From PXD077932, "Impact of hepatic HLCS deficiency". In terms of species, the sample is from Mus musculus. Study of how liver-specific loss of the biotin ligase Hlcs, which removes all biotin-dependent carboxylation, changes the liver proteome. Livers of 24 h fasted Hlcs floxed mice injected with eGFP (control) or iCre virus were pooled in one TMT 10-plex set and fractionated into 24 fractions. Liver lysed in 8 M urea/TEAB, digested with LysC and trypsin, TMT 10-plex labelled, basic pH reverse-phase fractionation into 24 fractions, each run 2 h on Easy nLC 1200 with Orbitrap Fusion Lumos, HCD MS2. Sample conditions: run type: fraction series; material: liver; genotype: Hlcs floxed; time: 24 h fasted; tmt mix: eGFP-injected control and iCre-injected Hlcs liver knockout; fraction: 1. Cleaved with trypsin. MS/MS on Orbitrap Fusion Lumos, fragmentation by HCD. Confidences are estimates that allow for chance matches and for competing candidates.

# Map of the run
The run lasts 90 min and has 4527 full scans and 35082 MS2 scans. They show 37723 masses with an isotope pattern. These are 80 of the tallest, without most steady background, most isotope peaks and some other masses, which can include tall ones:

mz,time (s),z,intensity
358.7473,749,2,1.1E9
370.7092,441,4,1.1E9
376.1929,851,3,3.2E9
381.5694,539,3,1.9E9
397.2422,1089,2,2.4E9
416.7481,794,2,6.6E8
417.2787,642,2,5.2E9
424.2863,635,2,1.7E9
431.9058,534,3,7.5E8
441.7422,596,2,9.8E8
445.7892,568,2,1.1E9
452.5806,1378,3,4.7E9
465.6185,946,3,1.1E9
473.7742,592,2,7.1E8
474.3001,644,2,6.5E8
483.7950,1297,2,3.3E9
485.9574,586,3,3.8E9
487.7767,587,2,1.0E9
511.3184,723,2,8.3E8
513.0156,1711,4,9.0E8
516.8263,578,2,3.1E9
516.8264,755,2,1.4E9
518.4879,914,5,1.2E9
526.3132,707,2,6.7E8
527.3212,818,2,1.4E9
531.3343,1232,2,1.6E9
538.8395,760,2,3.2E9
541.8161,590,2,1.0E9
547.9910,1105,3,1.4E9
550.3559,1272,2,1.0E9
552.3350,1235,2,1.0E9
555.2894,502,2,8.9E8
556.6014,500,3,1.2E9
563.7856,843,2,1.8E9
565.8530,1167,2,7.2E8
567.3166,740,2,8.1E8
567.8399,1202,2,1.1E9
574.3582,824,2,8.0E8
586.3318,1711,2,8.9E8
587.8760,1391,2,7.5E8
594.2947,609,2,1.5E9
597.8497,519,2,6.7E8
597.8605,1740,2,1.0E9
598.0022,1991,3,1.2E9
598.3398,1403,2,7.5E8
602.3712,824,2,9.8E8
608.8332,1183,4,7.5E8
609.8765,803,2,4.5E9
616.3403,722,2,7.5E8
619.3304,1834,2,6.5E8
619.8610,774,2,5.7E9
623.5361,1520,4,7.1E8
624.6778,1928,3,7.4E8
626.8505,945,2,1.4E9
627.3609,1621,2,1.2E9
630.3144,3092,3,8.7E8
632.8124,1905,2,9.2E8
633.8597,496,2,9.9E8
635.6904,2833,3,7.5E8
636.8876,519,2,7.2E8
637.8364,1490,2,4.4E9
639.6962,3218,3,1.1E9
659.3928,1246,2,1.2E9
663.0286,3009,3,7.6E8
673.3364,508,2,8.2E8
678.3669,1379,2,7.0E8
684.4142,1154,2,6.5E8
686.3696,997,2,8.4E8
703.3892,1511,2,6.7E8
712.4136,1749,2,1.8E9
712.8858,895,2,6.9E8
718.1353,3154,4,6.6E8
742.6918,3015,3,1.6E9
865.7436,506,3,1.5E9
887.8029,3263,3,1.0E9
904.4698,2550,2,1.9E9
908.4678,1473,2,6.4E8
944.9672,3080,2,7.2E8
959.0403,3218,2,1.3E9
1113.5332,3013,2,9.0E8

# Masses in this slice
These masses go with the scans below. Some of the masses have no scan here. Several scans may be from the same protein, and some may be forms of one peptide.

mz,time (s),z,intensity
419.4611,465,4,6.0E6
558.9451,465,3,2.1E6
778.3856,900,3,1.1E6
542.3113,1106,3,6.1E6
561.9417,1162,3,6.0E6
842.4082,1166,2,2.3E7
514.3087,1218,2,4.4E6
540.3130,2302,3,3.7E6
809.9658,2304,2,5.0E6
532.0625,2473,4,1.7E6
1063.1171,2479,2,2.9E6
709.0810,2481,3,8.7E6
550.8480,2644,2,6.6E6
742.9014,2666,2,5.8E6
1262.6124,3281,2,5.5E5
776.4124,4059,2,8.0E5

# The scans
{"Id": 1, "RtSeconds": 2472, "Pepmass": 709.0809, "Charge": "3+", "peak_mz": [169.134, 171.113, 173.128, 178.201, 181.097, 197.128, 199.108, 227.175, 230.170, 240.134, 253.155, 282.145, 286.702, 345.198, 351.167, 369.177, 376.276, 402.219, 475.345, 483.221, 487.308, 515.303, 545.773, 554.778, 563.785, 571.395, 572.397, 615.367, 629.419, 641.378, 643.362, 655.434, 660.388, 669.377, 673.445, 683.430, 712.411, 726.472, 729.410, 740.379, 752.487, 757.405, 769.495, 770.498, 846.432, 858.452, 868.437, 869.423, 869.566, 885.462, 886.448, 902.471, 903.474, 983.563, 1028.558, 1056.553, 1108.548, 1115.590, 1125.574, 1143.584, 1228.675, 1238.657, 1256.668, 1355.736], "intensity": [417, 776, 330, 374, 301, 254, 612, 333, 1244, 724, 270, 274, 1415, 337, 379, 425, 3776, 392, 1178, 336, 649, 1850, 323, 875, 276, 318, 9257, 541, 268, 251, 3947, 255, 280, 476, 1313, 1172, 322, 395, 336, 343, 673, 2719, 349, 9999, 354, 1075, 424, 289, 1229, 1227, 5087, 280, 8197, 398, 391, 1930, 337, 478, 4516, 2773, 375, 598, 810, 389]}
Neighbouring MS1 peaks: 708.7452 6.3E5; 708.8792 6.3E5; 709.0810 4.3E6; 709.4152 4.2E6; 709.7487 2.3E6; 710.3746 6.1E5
Labelled peaks:
  376.276 y1 +K(tmt)
  475.345 y2 +V
  572.397 y3 +P
  286.702 y3^2+
  673.445 y4 +T
  770.498 y5 +P
  869.566 y6 +V
  345.198 b1 +(tmt)-D
  402.219 b2 +G
  515.303 b3 +L
  643.362 b4 +Q
  757.405 b5 +N
  886.448 b6 +E
  1056.553 b7 +K(ac)
  1143.584 b8 +S
  1256.668 b9 +I
  1355.736 b10 +V
  655.434 y4-H2O
  752.487 y5-H2O
  740.379 b5-NH3
  868.437 b6-H2O
  869.423 b6-NH3
  1125.574 b8-H2O
  563.785 b8-NH3^2+
  1238.657 b9-H2O
  487.308 a3
  615.367 a4
  729.410 a5
  858.452 a6
  1028.558 a7
  1115.590 a8
  1228.675 a9
  169.134 internal-VP-CO
  171.113 internal-GL
  181.097 internal-PT-H2O
  197.128 internal-VP
  199.108 internal-PT
  230.170 tag ion
Candidate: (tmt)-DGLQNEK(ac)SIVPTPVK(tmt) - 0.90
From: Hydroxymethylglutaryl-CoA lyase, mitochondrial (Hmgcl, P38060)

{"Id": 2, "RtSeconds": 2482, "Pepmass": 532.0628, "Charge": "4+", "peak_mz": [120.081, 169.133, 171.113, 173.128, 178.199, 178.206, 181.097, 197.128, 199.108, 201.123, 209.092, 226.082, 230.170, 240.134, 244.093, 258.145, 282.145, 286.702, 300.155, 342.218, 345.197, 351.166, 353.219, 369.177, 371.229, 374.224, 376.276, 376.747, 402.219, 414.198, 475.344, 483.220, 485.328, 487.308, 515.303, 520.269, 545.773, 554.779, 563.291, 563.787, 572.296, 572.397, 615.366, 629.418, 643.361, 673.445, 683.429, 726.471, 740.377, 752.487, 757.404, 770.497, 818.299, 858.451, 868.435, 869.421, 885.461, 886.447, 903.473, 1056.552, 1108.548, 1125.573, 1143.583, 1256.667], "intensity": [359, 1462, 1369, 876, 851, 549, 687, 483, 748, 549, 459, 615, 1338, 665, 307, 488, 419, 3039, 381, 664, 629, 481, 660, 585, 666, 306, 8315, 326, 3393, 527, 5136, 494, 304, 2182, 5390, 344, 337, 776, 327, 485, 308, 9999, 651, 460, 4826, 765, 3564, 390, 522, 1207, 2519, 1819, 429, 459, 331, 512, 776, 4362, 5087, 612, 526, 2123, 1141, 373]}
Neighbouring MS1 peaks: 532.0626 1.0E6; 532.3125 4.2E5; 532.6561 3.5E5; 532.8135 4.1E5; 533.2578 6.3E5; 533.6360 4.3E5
Same neutral mass as scan 1, at another charge and at about the same time. The peaks in common include scan 1's b8, b9, y1, y2, y3, y3^2+, y4 and y5.
Labelled peaks:
  376.276 y1 +K(tmt)
  475.344 y2 +V
  572.397 y3 +P
  286.702 y3^2+
  673.445 y4 +T
  770.497 y5 +P
  345.197 b1 +(tmt)-D
  402.219 b2 +G
  515.303 b3 +L
  643.361 b4 +Q
  757.404 b5 +N
  886.447 b6 +E
  1056.552 b7 +K(ac)
  1143.583 b8 +S
  572.296 b8^2+
  1256.667 b9 +I
  752.487 y5-H2O
  376.747 y5-H2O^2+
  740.377 b5-NH3
  868.435 b6-H2O
  869.421 b6-NH3
  520.269 b7-NH3^2+
  1125.573 b8-H2O
  563.291 b8-H2O^2+
  563.787 b8-NH3^2+
  374.224 a2
  487.308 a3
  615.366 a4
  858.451 a6
  169.133 internal-VP-CO
  171.113 internal-GL
  173.128 internal-SI-CO
  181.097 internal-PT-H2O
  197.128 internal-VP
  199.108 internal-PT
  201.123 internal-SI
  226.082 internal-NE-H2O
  240.134 internal-K(ac)S-H2O
  244.093 internal-NE
  258.145 internal-K(ac)S
  282.145 internal-EK(ac)-H2O
  300.155 internal-EK(ac)
  353.219 internal-K(ac)SI-H2O
  371.229 internal-K(ac)SI
  414.198 internal-NEK(ac)
  230.170 tag ion
Candidate: (tmt)-DGLQNEK(ac)SIVPTPVK(tmt) - 0.90
From: Hydroxymethylglutaryl-CoA lyase, mitochondrial (Hmgcl, P38060)

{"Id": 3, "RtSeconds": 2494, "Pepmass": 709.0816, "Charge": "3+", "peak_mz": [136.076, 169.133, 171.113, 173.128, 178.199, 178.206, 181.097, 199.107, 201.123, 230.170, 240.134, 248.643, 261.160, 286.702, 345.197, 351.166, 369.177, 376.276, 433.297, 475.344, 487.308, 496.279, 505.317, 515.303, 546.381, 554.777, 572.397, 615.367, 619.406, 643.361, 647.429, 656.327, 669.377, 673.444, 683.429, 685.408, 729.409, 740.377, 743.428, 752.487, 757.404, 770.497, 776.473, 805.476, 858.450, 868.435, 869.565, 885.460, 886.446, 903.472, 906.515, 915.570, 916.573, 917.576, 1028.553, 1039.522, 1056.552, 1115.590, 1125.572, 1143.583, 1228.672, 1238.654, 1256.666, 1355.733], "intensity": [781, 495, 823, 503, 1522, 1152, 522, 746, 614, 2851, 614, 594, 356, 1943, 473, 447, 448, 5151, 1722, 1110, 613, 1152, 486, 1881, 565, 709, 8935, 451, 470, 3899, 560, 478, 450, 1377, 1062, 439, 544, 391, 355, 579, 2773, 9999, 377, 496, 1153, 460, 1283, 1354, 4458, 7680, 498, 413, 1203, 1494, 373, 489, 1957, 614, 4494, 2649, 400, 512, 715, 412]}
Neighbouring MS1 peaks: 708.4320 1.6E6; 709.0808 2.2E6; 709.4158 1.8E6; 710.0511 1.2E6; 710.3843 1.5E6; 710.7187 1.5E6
The same neutral mass as scan 2, at another charge and at about the same time. The peaks in common include scan 2's b8, b9, y1, y2, y3, y3^2+, y4 and y5.
Labelled peaks:
  376.276 y1 +K(tmt)
  475.344 y2 +V
  572.397 y3 +P
  286.702 y3^2+
  673.444 y4 +T
  770.497 y5 +P
  869.565 y6 +V
  345.197 b1 +(tmt)-D
  515.303 b3 +GL
  643.361 b4 +Q
  757.404 b5 +N
  886.446 b6 +E
  1056.552 b7 +K(ac)
  1143.583 b8 +S
  1256.666 b9 +I
  1355.733 b10 +V
  752.487 y5-H2O
  740.377 b5-NH3
  868.435 b6-H2O
  1039.522 b7-NH3
  1125.572 b8-H2O
  1238.654 b9-H2O
  487.308 a3
  615.367 a4
  729.409 a5
  858.450 a6
  1028.553 a7
  1115.590 a8
  1228.672 a9
  171.113 internal-GL
  173.128 internal-SI-CO
  181.097 internal-PT-H2O
  199.107 internal-PT
  201.123 internal-SI
  230.170 tag ion
Candidate: (tmt)-DGLQNEK(ac)SIVPTPVK(tmt) - 0.90
From: Hydroxymethylglutaryl-CoA lyase, mitochondrial (Hmgcl, P38060)

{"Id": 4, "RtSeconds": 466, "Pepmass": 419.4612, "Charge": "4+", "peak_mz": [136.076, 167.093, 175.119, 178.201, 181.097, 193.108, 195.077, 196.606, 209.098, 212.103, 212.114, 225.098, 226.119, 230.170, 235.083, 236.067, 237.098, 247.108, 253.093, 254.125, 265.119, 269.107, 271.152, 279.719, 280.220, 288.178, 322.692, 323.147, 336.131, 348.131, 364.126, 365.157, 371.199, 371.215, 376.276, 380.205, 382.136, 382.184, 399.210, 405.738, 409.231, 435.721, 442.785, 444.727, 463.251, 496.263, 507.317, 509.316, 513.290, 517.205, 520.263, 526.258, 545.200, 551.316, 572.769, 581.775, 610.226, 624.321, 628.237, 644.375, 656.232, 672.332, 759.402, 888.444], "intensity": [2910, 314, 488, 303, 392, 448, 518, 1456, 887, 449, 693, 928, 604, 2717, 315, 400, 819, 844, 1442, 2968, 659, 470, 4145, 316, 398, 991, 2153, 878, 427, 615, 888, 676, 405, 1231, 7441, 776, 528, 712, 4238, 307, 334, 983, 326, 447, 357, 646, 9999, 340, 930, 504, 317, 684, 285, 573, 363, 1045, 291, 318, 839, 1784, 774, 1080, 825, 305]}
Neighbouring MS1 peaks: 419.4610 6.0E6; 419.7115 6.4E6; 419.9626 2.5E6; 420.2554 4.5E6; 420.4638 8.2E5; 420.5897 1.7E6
Labelled peaks:
  376.276 y1 +K(tmt)
  507.317 y2 +M
  644.375 y3 +H
  322.692 y3^2+
  759.402 y4 +D
  380.205 y4^2+
  888.444 y5 +E
  444.727 y5^2+
  526.258 y6^2+ +Y
  271.152 b2 +NR
  399.210 b3 +Q
  496.263 b4 +P
  624.321 b5 +Q
  371.199 y4-H2O^2+
  435.721 y5-H2O^2+
  581.775 y7-NH3^2+
  254.125 b2-NH3
  382.184 b3-NH3
  371.215 a3
  225.098 internal-DH-CO
  226.119 internal-QP
  253.093 internal-DH
  269.107 internal-HM
  364.126 internal-EDH-H2O
  382.136 internal-EDH
  545.200 internal-YEDH
  136.076 imm. Y
  230.170 tag ion
Candidate: NRQPQYEDHMK(tmt) - 0.99
From: Cytochrome P450 2A12 (Cyp2a12, P56593)

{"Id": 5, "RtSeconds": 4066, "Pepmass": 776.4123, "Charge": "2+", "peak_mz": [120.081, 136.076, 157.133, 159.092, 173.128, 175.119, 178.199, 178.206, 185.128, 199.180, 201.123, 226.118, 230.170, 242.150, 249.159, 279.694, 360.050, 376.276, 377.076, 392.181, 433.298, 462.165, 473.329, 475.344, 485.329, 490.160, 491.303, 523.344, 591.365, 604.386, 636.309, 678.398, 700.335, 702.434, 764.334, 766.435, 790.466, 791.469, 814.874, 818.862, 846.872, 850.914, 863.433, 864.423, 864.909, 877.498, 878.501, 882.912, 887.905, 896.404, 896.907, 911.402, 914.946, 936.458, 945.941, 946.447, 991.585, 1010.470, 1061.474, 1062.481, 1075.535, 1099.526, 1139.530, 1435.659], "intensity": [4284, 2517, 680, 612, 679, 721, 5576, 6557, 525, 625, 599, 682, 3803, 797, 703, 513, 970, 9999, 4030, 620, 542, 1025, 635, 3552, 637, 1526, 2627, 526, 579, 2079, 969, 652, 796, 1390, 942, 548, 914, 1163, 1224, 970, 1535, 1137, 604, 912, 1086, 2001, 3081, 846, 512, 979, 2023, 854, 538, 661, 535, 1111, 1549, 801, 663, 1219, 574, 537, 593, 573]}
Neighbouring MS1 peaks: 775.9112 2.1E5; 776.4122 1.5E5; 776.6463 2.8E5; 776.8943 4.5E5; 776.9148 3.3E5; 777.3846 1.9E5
Labelled peaks: -
Candidate: unidentified

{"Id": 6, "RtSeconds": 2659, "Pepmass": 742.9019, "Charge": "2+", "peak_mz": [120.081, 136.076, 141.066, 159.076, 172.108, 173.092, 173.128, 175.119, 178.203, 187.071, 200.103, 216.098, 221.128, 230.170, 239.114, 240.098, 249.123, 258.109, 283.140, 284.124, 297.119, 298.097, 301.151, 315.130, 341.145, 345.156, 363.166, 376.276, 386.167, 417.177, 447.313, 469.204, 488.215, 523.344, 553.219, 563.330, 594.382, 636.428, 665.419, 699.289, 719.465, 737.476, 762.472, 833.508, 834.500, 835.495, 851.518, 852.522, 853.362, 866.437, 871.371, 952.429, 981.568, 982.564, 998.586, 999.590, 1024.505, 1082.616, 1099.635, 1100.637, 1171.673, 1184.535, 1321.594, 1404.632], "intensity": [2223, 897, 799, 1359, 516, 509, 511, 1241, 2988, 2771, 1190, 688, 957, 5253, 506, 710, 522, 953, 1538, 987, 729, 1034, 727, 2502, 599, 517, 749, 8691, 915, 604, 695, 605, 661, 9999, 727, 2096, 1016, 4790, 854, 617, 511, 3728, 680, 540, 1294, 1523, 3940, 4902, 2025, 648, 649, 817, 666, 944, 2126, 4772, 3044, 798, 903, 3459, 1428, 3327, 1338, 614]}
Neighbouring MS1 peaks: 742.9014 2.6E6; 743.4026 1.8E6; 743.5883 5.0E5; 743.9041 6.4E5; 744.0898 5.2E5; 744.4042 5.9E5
Labelled peaks:
  376.276 y1 +K(tmt)
  523.344 y2 +F
  636.428 y3 +L
  737.476 y4 +T
  851.518 y5 +N
  998.586 y6 +F
  1099.635 y7 +T
  187.071 b2 +GE
  315.130 b3 +Q
  386.167 b4 +A
  719.465 y4-H2O
  833.508 y5-H2O
  834.500 y5-NH3
  981.568 y6-NH3
  1082.616 y7-NH3
  297.119 b3-H2O
  469.204 b5-H2O
  159.076 a2
  172.108 internal-QA-CO
  173.092 internal-AT
  200.103 internal-QA
  216.098 internal-NT
  221.128 internal-TF-CO
  240.098 internal-EQ-H2O
  249.123 internal-TF
  258.109 internal-EQ
  283.140 internal-QAT-H2O
  301.151 internal-QAT
  345.156 internal-TFN-H2O
  363.166 internal-TFN
  120.081 imm. F
  230.170 tag ion
Candidate: GEQATFNTLFK(tmt) - 0.99
From: Cytochrome P450 2A12 (Cyp2a12, P56593)

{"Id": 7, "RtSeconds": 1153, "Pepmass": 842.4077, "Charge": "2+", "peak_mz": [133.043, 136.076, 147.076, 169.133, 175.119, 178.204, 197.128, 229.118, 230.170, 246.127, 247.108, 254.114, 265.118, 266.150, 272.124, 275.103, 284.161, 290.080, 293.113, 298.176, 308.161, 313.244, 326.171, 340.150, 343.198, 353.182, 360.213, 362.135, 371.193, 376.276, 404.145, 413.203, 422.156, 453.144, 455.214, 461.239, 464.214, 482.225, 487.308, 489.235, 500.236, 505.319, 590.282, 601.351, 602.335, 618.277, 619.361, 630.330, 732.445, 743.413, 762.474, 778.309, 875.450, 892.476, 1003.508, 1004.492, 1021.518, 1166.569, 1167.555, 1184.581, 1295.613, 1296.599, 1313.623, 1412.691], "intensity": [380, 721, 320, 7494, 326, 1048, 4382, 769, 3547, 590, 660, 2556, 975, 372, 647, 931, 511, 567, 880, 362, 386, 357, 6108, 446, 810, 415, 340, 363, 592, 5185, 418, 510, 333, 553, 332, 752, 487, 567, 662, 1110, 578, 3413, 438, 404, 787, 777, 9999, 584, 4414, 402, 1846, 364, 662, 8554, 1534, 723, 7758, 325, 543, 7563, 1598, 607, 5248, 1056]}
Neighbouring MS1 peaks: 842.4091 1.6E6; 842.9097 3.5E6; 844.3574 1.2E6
Labelled peaks:
  376.276 y1 +K(tmt)
  505.319 y2 +E
  619.361 y3 +N
  732.445 y4 +I
  892.476 y5 +C(cam)
  1021.518 y6 +E
  1184.581 y7 +Y
  1313.623 y8 +E
  1412.691 y9 +V
  272.124 b3 +SSP
  371.193 b4 +V
  500.236 b5 +E
  487.308 y2-H2O
  601.351 y3-H2O
  602.335 y3-NH3
  875.450 y5-NH3
  1003.508 y6-H2O
  1004.492 y6-NH3
  1166.569 y7-H2O
  1167.555 y7-NH3
  1295.613 y8-H2O
  1296.599 y8-NH3
  254.114 b3-H2O
  353.182 b4-H2O
  482.225 b5-H2O
  147.076 a2
  343.198 a4
  169.133 internal-PV-CO
  197.128 internal-PV
  229.118 internal-VE
  265.118 internal-EY-CO
  266.150 internal-SPV-H2O
  275.103 internal-EY-H2O
  284.161 internal-SPV
  290.080 internal-EC(cam)
  293.113 internal-EY
  308.161 internal-PVE-H2O
  326.171 internal-PVE
  404.145 internal-EYE-H2O
  413.203 internal-SPVE
  422.156 internal-EYE
  453.144 internal-YEC(cam)
  489.235 internal-PVEY
  618.277 internal-PVEYE
  778.309 internal-PVEYEC(cam)
  133.043 imm. C(cam)
  136.076 imm. Y
  230.170 tag ion
Candidate: SSPVEYEC(cam)INEK(tmt) - 0.99
From: Copine-3 (Cpne3, Q8BT60)

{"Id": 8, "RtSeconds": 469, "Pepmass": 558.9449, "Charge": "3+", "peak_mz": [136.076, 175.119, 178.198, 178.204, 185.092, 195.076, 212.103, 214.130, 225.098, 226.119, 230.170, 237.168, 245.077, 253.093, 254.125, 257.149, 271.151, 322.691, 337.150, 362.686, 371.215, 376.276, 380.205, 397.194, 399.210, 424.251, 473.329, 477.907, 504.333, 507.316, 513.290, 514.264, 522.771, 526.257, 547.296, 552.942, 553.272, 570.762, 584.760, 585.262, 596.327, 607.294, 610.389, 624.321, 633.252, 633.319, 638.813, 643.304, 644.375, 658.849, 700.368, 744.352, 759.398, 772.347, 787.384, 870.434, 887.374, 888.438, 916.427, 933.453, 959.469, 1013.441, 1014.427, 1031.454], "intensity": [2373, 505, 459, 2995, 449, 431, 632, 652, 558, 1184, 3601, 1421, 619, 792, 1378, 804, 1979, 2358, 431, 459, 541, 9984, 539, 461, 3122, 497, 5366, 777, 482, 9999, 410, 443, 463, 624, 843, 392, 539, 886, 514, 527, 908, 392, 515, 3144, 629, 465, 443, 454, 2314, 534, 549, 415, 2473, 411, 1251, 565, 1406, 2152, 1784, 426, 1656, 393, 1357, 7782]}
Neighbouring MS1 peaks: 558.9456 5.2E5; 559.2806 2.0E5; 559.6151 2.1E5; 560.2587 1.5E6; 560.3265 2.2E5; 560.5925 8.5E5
Same neutral mass as scan 4, at another charge and at about the same time. Shared peaks include scan 4's y1, y2, y3, y3^2+, y4, y4^2+, y5 and y6^2+.
Labelled peaks:
  376.276 y1 +K(tmt)
  507.316 y2 +M
  644.375 y3 +H
  322.691 y3^2+
  759.398 y4 +D
  380.205 y4^2+
  888.438 y5 +E
  526.257 y6^2+ +Y
  638.813 y8^2+ +PQ
  271.151 b2 +NR
  399.210 b3 +Q
  624.321 b5 +PQ
  787.384 b6 +Y
  916.427 b7 +E
  1031.454 b8 +D
  584.760 b9^2+ +H
  870.434 y5-H2O
  254.125 b2-NH3
  607.294 b5-NH3
  1013.441 b8-H2O
  1014.427 b8-NH3
  371.215 a3
  596.327 a5
  552.942 parent-H2O^3+
  553.272 parent-NH3^3+
  225.098 internal-DH-CO
  226.119 internal-QP
  245.077 internal-ED
  253.093 internal-DH
  633.252 internal-PQYED
  136.076 imm. Y
  230.170 tag ion
  585.262 b9^2+ M+1
Candidate: NRQPQYEDHMK(tmt) - 0.99
From: Cytochrome P450 2A12 (Cyp2a12, P56593)

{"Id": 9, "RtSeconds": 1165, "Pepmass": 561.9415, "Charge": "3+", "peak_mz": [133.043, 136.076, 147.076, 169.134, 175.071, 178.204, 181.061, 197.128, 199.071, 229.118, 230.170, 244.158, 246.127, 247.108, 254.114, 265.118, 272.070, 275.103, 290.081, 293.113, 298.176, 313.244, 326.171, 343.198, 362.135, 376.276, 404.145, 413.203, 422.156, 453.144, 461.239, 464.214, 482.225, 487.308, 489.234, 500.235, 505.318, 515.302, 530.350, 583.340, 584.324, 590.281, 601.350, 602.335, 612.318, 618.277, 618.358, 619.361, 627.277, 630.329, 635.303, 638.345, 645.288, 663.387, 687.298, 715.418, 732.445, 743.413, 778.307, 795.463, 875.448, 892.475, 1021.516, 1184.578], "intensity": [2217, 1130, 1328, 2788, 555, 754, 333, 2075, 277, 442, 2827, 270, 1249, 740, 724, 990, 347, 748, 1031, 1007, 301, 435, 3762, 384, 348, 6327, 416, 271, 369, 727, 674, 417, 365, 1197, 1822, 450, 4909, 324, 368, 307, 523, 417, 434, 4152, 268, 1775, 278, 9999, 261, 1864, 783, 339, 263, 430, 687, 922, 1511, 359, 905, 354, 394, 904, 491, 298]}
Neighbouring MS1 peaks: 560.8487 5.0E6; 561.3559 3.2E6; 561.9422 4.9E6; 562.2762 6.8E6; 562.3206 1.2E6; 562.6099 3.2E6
The same neutral mass as scan 7, at another charge and at about the same time. Shared peaks include that scan's b5, y1, y2, y3, y4, y5, y6 and y7.
Labelled peaks:
  376.276 y1 +K(tmt)
  505.318 y2 +E
  619.361 y3 +N
  732.445 y4 +I
  892.475 y5 +C(cam)
  1021.516 y6 +E
  1184.578 y7 +Y
  175.071 b2 +SS
  500.235 b5 +PVE
  487.308 y2-H2O
  244.158 y2-H2O^2+
  601.350 y3-H2O
  602.335 y3-NH3
  715.418 y4-NH3
  875.448 y5-NH3
  254.114 b3-H2O
  482.225 b5-H2O
  645.288 b6-H2O
  147.076 a2
  169.134 internal-PV-CO
  197.128 internal-PV
  229.118 internal-VE
  265.118 internal-EY-CO
  272.070 internal-EC(cam)-H2O
  275.103 internal-EY-H2O
  290.081 internal-EC(cam)
  293.113 internal-EY
  326.171 internal-PVE
  404.145 internal-EYE-H2O
  413.203 internal-SPVE
  422.156 internal-EYE
  453.144 internal-YEC(cam)
  489.234 internal-PVEY
  618.277 internal-PVEYE
  778.307 internal-PVEYEC(cam)
  133.043 imm. C(cam)
  136.076 imm. Y
  230.170 tag ion
Candidate: SSPVEYEC(cam)INEK(tmt) - 0.99
From: Copine-3 (Cpne3, Q8BT60)

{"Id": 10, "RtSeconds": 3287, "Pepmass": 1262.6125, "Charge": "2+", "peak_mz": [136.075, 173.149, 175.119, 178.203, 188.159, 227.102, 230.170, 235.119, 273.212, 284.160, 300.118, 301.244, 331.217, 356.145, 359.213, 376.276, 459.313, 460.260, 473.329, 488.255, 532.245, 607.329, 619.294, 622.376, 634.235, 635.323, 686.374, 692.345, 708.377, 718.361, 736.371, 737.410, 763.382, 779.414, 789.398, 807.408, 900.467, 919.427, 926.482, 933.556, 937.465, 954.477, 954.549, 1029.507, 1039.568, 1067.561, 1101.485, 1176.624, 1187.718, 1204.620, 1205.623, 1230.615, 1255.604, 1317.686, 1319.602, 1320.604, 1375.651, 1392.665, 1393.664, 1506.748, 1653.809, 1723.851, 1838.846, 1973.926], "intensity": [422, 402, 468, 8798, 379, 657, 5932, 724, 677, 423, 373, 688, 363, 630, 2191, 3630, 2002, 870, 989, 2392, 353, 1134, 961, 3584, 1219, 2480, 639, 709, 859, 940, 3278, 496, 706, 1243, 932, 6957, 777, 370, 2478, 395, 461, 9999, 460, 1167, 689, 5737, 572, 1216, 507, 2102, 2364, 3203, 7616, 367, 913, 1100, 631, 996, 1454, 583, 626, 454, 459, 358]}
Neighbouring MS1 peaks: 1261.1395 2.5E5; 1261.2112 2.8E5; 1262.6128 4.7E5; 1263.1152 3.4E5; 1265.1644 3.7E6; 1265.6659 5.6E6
Labelled peaks:
  376.276 y1 +K(tmt)
  686.374 y3 +YM(ox)
  1319.602 y8
  359.213 b1 +(tmt)-E
  488.255 b2 +E
  635.323 b3 +F
  736.371 b4 +T
  807.408 b5 +A
  954.477 b6 +F
  1067.561 b7 +L
  1204.620 b8 +H
  919.427 b13^2+
  459.313 y2-CH4SO
  622.376 y3-CH4SO
  900.467 y5-CH4SO
  1029.507 y6-CH4SO
  1255.604 y8-CH4SO
  1392.665 y9-CH4SO
  1723.851 y12-CH4SO
  718.361 b4-H2O
  789.398 b5-H2O
  331.217 a1
  460.260 a2
  607.329 a3
  708.377 a4
  779.414 a5
  926.482 a6
  1039.568 a7
  1176.624 a8
  227.102 internal-PE
  235.119 internal-HP
  356.145 internal-PEE
  634.235 internal-PEEYD
  136.075 imm. Y
  230.170 tag ion
  1205.623 b8 M+1
  1320.604 y8 M+1
  1393.664 y9-CH4SO M+1
Candidate: (tmt)-EEFTAFLHPEEYDYM(ox)K(tmt) picked at isotope +1 - 0.99
From: Calumenin (Calu, O35887)

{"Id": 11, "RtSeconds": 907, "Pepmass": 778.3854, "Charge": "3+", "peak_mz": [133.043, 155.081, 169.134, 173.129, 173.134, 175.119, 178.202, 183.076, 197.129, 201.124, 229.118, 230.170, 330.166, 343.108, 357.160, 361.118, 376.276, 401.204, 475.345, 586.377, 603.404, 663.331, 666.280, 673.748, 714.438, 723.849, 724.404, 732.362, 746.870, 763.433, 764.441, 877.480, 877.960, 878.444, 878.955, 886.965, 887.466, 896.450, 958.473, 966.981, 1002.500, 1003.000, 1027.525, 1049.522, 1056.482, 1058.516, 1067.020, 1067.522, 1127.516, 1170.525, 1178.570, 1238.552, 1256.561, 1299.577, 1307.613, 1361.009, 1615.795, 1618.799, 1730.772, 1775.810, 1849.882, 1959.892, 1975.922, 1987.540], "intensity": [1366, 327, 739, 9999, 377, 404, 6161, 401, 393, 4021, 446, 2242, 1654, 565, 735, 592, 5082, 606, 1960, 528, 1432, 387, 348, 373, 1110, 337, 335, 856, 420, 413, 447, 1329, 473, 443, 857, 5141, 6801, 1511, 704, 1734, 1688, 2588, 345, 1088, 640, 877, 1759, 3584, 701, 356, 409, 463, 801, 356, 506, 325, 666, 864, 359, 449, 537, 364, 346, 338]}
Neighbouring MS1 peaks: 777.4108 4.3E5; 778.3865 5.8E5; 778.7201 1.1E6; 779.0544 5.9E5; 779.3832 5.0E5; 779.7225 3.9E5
Labelled peaks:
  376.276 y1 +K(tmt)
  475.345 y2 +V
  603.404 y3 +Q
  763.433 y4 +C(cam)
  877.480 y5 +N
  1049.522 y7 +GD
  1178.570 y8 +E
  1307.613 y9 +E
  732.362 y10^2+ +R
  886.965 y13^2+ +PVI
  966.981 y14^2+ +C(cam)
  1002.500 y15^2+ +A
  1067.020 y16^2+ +E
  201.124 b2 +TV
  330.166 b3 +E
  401.204 b4 +A
  586.377 y3-NH3
  723.849 y10-NH3^2+
  877.960 y13-H2O^2+
  878.444 y13-NH3^2+
  958.473 y14-NH3^2+
  1058.516 y16-NH3^2+
  173.129 a2
  169.134 internal-PV-CO
  197.129 internal-PV
  229.118 internal-VE
  343.108 internal-EAC(cam)-H2O
  357.160 internal-C(cam)PV
  361.118 internal-EAC(cam)
  724.404 internal-PVIREE
  133.043 imm. C(cam)
  230.170 tag ion
  887.466 y13^2+ M+1
  1003.000 y15^2+ M+1
  1067.522 y16^2+ M+1
Candidate: TVEAC(cam)PVIREEGDNC(cam)QVK(tmt) - 0.99
From: Cation-independent mannose-6-phosphate receptor (Igf2r, Q07113)

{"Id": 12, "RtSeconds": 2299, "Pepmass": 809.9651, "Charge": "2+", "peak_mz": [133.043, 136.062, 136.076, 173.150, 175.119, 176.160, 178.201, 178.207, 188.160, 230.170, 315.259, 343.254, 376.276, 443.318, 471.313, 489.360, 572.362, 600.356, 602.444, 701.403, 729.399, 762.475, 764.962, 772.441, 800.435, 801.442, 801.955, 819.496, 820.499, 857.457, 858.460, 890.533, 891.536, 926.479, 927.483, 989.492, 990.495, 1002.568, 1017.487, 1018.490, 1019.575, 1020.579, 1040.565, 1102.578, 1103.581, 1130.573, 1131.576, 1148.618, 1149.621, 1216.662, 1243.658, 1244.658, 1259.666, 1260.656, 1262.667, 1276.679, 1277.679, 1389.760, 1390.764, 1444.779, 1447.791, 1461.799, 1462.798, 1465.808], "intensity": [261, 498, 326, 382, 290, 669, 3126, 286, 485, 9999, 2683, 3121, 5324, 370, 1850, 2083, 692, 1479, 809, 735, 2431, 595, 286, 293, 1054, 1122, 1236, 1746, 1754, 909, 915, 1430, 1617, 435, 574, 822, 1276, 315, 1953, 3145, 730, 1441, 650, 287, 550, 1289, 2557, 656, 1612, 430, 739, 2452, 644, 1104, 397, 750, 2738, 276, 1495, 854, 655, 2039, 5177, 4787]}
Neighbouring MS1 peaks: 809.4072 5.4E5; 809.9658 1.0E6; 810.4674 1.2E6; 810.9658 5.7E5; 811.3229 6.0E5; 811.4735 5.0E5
Labelled peaks:
  376.276 y1 +K(tmt)
  489.360 y2 +I
  602.444 y3 +L
  762.475 y4 +C(cam)
  819.496 y5 +G
  890.533 y6 +A
  1019.575 y7 +E
  1148.618 y8 +E
  1276.679 y9 +Q
  343.254 b1 +(tmt)-I
  471.313 b2 +Q
  600.356 b3 +E
  729.399 b4 +E
  800.435 b5 +A
  857.457 b6 +G
  1017.487 b7 +C(cam)
  1130.573 b8 +L
  1243.658 b9 +I
  315.259 a1
  443.318 a2
  572.362 a3
  701.403 a4
  772.441 a5
  989.492 a7
  1102.578 a8
  133.043 imm. C(cam)
  230.170 tag ion
  820.499 y5 M+1
  858.460 b6 M+1
  891.536 y6 M+1
Candidate: (tmt)-IQEEAGC(cam)LIK(tmt) - 0.99
From: Cytochrome P450 2A12 (Cyp2a12, P56593)

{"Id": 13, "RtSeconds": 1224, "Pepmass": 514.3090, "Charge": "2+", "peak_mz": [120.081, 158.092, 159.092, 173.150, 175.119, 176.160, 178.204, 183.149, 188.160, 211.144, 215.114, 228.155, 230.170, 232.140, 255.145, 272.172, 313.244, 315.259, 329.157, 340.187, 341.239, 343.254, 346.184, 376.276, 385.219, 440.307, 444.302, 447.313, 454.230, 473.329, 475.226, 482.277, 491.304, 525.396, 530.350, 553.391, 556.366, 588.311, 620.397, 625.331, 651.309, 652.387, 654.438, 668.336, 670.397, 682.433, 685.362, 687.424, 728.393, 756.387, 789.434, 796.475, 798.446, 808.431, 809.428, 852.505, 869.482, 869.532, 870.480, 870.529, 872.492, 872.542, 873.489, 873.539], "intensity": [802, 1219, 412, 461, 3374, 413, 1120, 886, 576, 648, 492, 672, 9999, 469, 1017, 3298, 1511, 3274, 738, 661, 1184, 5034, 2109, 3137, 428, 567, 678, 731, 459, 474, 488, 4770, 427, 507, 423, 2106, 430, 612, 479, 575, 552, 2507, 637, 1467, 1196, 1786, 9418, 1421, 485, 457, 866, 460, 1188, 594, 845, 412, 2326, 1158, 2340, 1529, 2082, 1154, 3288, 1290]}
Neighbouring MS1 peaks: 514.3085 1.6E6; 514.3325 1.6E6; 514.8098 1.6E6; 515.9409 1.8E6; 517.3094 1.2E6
Labelled peaks:
  175.119 y1 +R
  232.140 y2 +G
  346.184 y3 +N
  475.226 y4 +E
  588.311 y5 +L
  685.362 y6 +P
  343.254 b1 +(tmt)-L
  440.307 b2 +P
  553.391 b3 +L
  682.433 b4 +E
  796.475 b5 +N
  158.092 y1-NH3
  215.114 y2-NH3
  329.157 y3-NH3
  668.336 y6-NH3
  315.259 a1
  525.396 a3
  654.438 a4
  340.187 internal-PLE
  454.230 internal-PLEN
  230.170 tag ion
Candidate: (tmt)-LPLENGR - 0.99
From: Glycerol-3-phosphate phosphatase (Pgp, Q8CHP8)

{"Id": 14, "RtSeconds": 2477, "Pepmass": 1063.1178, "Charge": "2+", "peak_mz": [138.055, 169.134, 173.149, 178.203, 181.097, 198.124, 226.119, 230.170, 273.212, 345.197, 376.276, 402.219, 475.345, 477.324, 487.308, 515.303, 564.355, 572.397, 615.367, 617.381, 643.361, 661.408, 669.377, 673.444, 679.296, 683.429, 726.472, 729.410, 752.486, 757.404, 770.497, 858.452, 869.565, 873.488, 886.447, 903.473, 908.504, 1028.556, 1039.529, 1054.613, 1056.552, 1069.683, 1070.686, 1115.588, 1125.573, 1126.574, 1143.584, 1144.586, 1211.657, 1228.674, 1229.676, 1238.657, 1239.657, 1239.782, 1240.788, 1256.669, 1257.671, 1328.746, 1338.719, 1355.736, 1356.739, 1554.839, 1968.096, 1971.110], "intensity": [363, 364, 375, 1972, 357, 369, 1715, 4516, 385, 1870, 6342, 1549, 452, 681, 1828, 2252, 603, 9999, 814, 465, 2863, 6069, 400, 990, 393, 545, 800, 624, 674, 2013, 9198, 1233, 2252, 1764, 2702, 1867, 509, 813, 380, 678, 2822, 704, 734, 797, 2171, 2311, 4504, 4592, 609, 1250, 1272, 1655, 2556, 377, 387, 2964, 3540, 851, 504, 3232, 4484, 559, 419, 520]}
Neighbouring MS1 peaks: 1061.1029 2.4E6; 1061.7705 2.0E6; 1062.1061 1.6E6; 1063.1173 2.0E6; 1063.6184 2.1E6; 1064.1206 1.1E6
The same neutral mass as scan 1, in a different charge state and at about the same time. Recurring here: that scan's b9, b10, y1, y2, y3, y4, y5 and y6.
Labelled peaks:
  376.276 y1 +K(tmt)
  475.345 y2 +V
  572.397 y3 +P
  673.444 y4 +T
  770.497 y5 +P
  869.565 y6 +V
  1069.683 y8 +SI
  1239.782 y9 +K(ac)
  345.197 b1 +(tmt)-D
  402.219 b2 +G
  515.303 b3 +L
  643.361 b4 +Q
  757.404 b5 +N
  886.447 b6 +E
  1056.552 b7 +K(ac)
  1143.584 b8 +S
  1256.669 b9 +I
  1355.736 b10 +V
  752.486 y5-H2O
  1039.529 b7-NH3
  1125.573 b8-H2O
  1238.657 b9-H2O
  1338.719 b10-NH3
  487.308 a3
  615.367 a4
  729.410 a5
  858.452 a6
  1028.556 a7
  1115.588 a8
  1228.674 a9
  1054.613 parent-NH3^2+
  230.170 tag ion
  1070.686 y8 M+1
  1126.574 b8-H2O M+1
  1144.586 b8 M+1
  1229.676 a9 M+1
  1240.788 y9 M+1
  1257.671 b9 M+1
  1356.739 b10 M+1
Candidate: (tmt)-DGLQNEK(ac)SIVPTPVK(tmt) - 0.90
From: Hydroxymethylglutaryl-CoA lyase, mitochondrial (Hmgcl, P38060)

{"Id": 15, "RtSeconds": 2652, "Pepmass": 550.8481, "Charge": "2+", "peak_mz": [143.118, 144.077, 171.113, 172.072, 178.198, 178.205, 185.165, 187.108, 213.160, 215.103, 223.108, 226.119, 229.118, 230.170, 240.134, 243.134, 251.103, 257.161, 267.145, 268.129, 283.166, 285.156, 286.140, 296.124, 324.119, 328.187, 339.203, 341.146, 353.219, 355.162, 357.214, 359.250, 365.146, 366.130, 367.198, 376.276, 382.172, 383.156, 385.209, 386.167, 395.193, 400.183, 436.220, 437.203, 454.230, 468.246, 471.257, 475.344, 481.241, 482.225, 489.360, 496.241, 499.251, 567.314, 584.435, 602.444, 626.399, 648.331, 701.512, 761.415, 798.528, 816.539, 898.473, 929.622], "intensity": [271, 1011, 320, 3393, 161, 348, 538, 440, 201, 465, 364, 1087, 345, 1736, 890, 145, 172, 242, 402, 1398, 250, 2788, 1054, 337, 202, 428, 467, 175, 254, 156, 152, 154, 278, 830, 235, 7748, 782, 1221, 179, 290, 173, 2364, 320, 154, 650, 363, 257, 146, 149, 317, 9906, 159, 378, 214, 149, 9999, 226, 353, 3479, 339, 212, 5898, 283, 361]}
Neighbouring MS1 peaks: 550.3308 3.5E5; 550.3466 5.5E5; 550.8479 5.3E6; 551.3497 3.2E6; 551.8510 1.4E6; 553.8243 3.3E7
Labelled peaks:
  376.276 y1 +K(tmt)
  489.360 y2 +L
  602.444 y3 +L
  701.512 y4 +V
  816.539 y5 +D
  929.622 y6 +L
  172.072 b2 +NG
  285.156 b3 +L
  400.183 b4 +D
  499.251 b5 +V
  359.250 y1-NH3
  584.435 y3-H2O
  798.528 y5-H2O
  267.145 b3-H2O
  268.129 b3-NH3
  382.172 b4-H2O
  383.156 b4-NH3
  481.241 b5-H2O
  482.225 b5-NH3
  144.077 a2
  257.161 a3
  471.257 a5
  143.118 internal-GL-CO
  171.113 internal-GL
  185.165 internal-VL-CO
  187.108 internal-DV-CO
  213.160 internal-VL
  215.103 internal-DV
  229.118 internal-LD
  286.140 internal-GLD
  328.187 internal-LDV
  385.209 internal-GLDV
  230.170 tag ion
Candidate: NGLDVLLK(tmt) - 0.99
From: Mitochondrial 2-oxoglutarate/malate carrier protein (Slc25a11, Q9CR62)

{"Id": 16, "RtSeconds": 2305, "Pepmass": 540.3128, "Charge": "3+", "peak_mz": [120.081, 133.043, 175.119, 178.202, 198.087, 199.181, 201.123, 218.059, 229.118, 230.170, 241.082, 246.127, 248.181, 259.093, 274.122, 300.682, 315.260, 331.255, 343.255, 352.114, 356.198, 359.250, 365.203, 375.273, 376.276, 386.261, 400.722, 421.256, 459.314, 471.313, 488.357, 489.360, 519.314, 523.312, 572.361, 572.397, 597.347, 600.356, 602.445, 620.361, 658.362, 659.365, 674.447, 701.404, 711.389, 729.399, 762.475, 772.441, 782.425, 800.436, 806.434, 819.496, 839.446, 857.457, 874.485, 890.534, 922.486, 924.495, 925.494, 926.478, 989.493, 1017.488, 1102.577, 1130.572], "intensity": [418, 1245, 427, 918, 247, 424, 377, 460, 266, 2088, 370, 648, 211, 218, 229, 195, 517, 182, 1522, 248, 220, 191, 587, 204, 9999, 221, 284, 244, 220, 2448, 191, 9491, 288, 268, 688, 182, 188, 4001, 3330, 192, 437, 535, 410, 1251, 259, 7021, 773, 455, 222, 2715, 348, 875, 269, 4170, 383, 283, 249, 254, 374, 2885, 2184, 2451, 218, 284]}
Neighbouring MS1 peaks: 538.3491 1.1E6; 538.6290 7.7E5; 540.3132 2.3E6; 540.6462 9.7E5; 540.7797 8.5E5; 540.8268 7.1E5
The same neutral mass as scan 12, in a different charge state and at about the same time. Shared peaks include that scan's b7, b8, y1, y2, y3, y4, y5 and y6.
Labelled peaks:
  376.276 y1 +K(tmt)
  489.360 y2 +I
  602.445 y3 +L
  762.475 y4 +C(cam)
  819.496 y5 +G
  890.534 y6 +A
  343.255 b1 +(tmt)-I
  471.313 b2 +Q
  600.356 b3 +E
  729.399 b4 +E
  800.436 b5 +A
  857.457 b6 +G
  1017.488 b7 +C(cam)
  1130.572 b8 +L
  359.250 y1-NH3
  711.389 b4-H2O
  782.425 b5-H2O
  839.446 b6-H2O
  315.260 a1
  572.361 a3
  701.404 a4
  772.441 a5
  989.493 a7
  1102.577 a8
  218.059 internal-GC(cam)
  241.082 internal-EE-H2O
  246.127 internal-C(cam)L-CO
  259.093 internal-EE
  274.122 internal-C(cam)L
  133.043 imm. C(cam)
  230.170 tag ion
Candidate: (tmt)-IQEEAGC(cam)LIK(tmt) - 0.99
From: Cytochrome P450 2A12 (Cyp2a12, P56593)

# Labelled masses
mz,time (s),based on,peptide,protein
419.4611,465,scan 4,NRQPQYEDHMK(tmt),Cyp2a12
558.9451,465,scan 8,NRQPQYEDHMK(tmt),Cyp2a12
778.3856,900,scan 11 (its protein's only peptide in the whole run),TVEAC(cam)PVIREEGDNC(cam)QVK(tmt),Igf2r (rests on one peptide)
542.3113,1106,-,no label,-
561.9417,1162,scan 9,SSPVEYEC(cam)INEK(tmt),Cpne3
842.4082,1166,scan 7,SSPVEYEC(cam)INEK(tmt),Cpne3
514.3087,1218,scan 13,(tmt)-LPLENGR,Pgp
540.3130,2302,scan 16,(tmt)-IQEEAGC(cam)LIK(tmt),Cyp2a12
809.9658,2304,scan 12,(tmt)-IQEEAGC(cam)LIK(tmt),Cyp2a12
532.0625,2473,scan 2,(tmt)-DGLQNEK(ac)SIVPTPVK(tmt),Hmgcl
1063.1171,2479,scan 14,(tmt)-DGLQNEK(ac)SIVPTPVK(tmt),Hmgcl
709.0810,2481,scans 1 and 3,(tmt)-DGLQNEK(ac)SIVPTPVK(tmt),Hmgcl
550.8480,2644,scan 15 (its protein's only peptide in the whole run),NGLDVLLK(tmt),Slc25a11 (rests on one peptide)
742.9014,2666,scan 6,GEQATFNTLFK(tmt),Cyp2a12
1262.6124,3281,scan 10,(tmt)-EEFTAFLHPEEYDYM(ox)K(tmt) picked at isotope +1,Calu
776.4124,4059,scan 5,no label,-

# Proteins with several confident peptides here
- Scans 4, 6, 8, 12 and 16: 3 peptides of Cytochrome P450 2A12 (Cyp2a12, P56593). These scans cover residues 101-111, 148-157 and 336-346 of its 492 residues.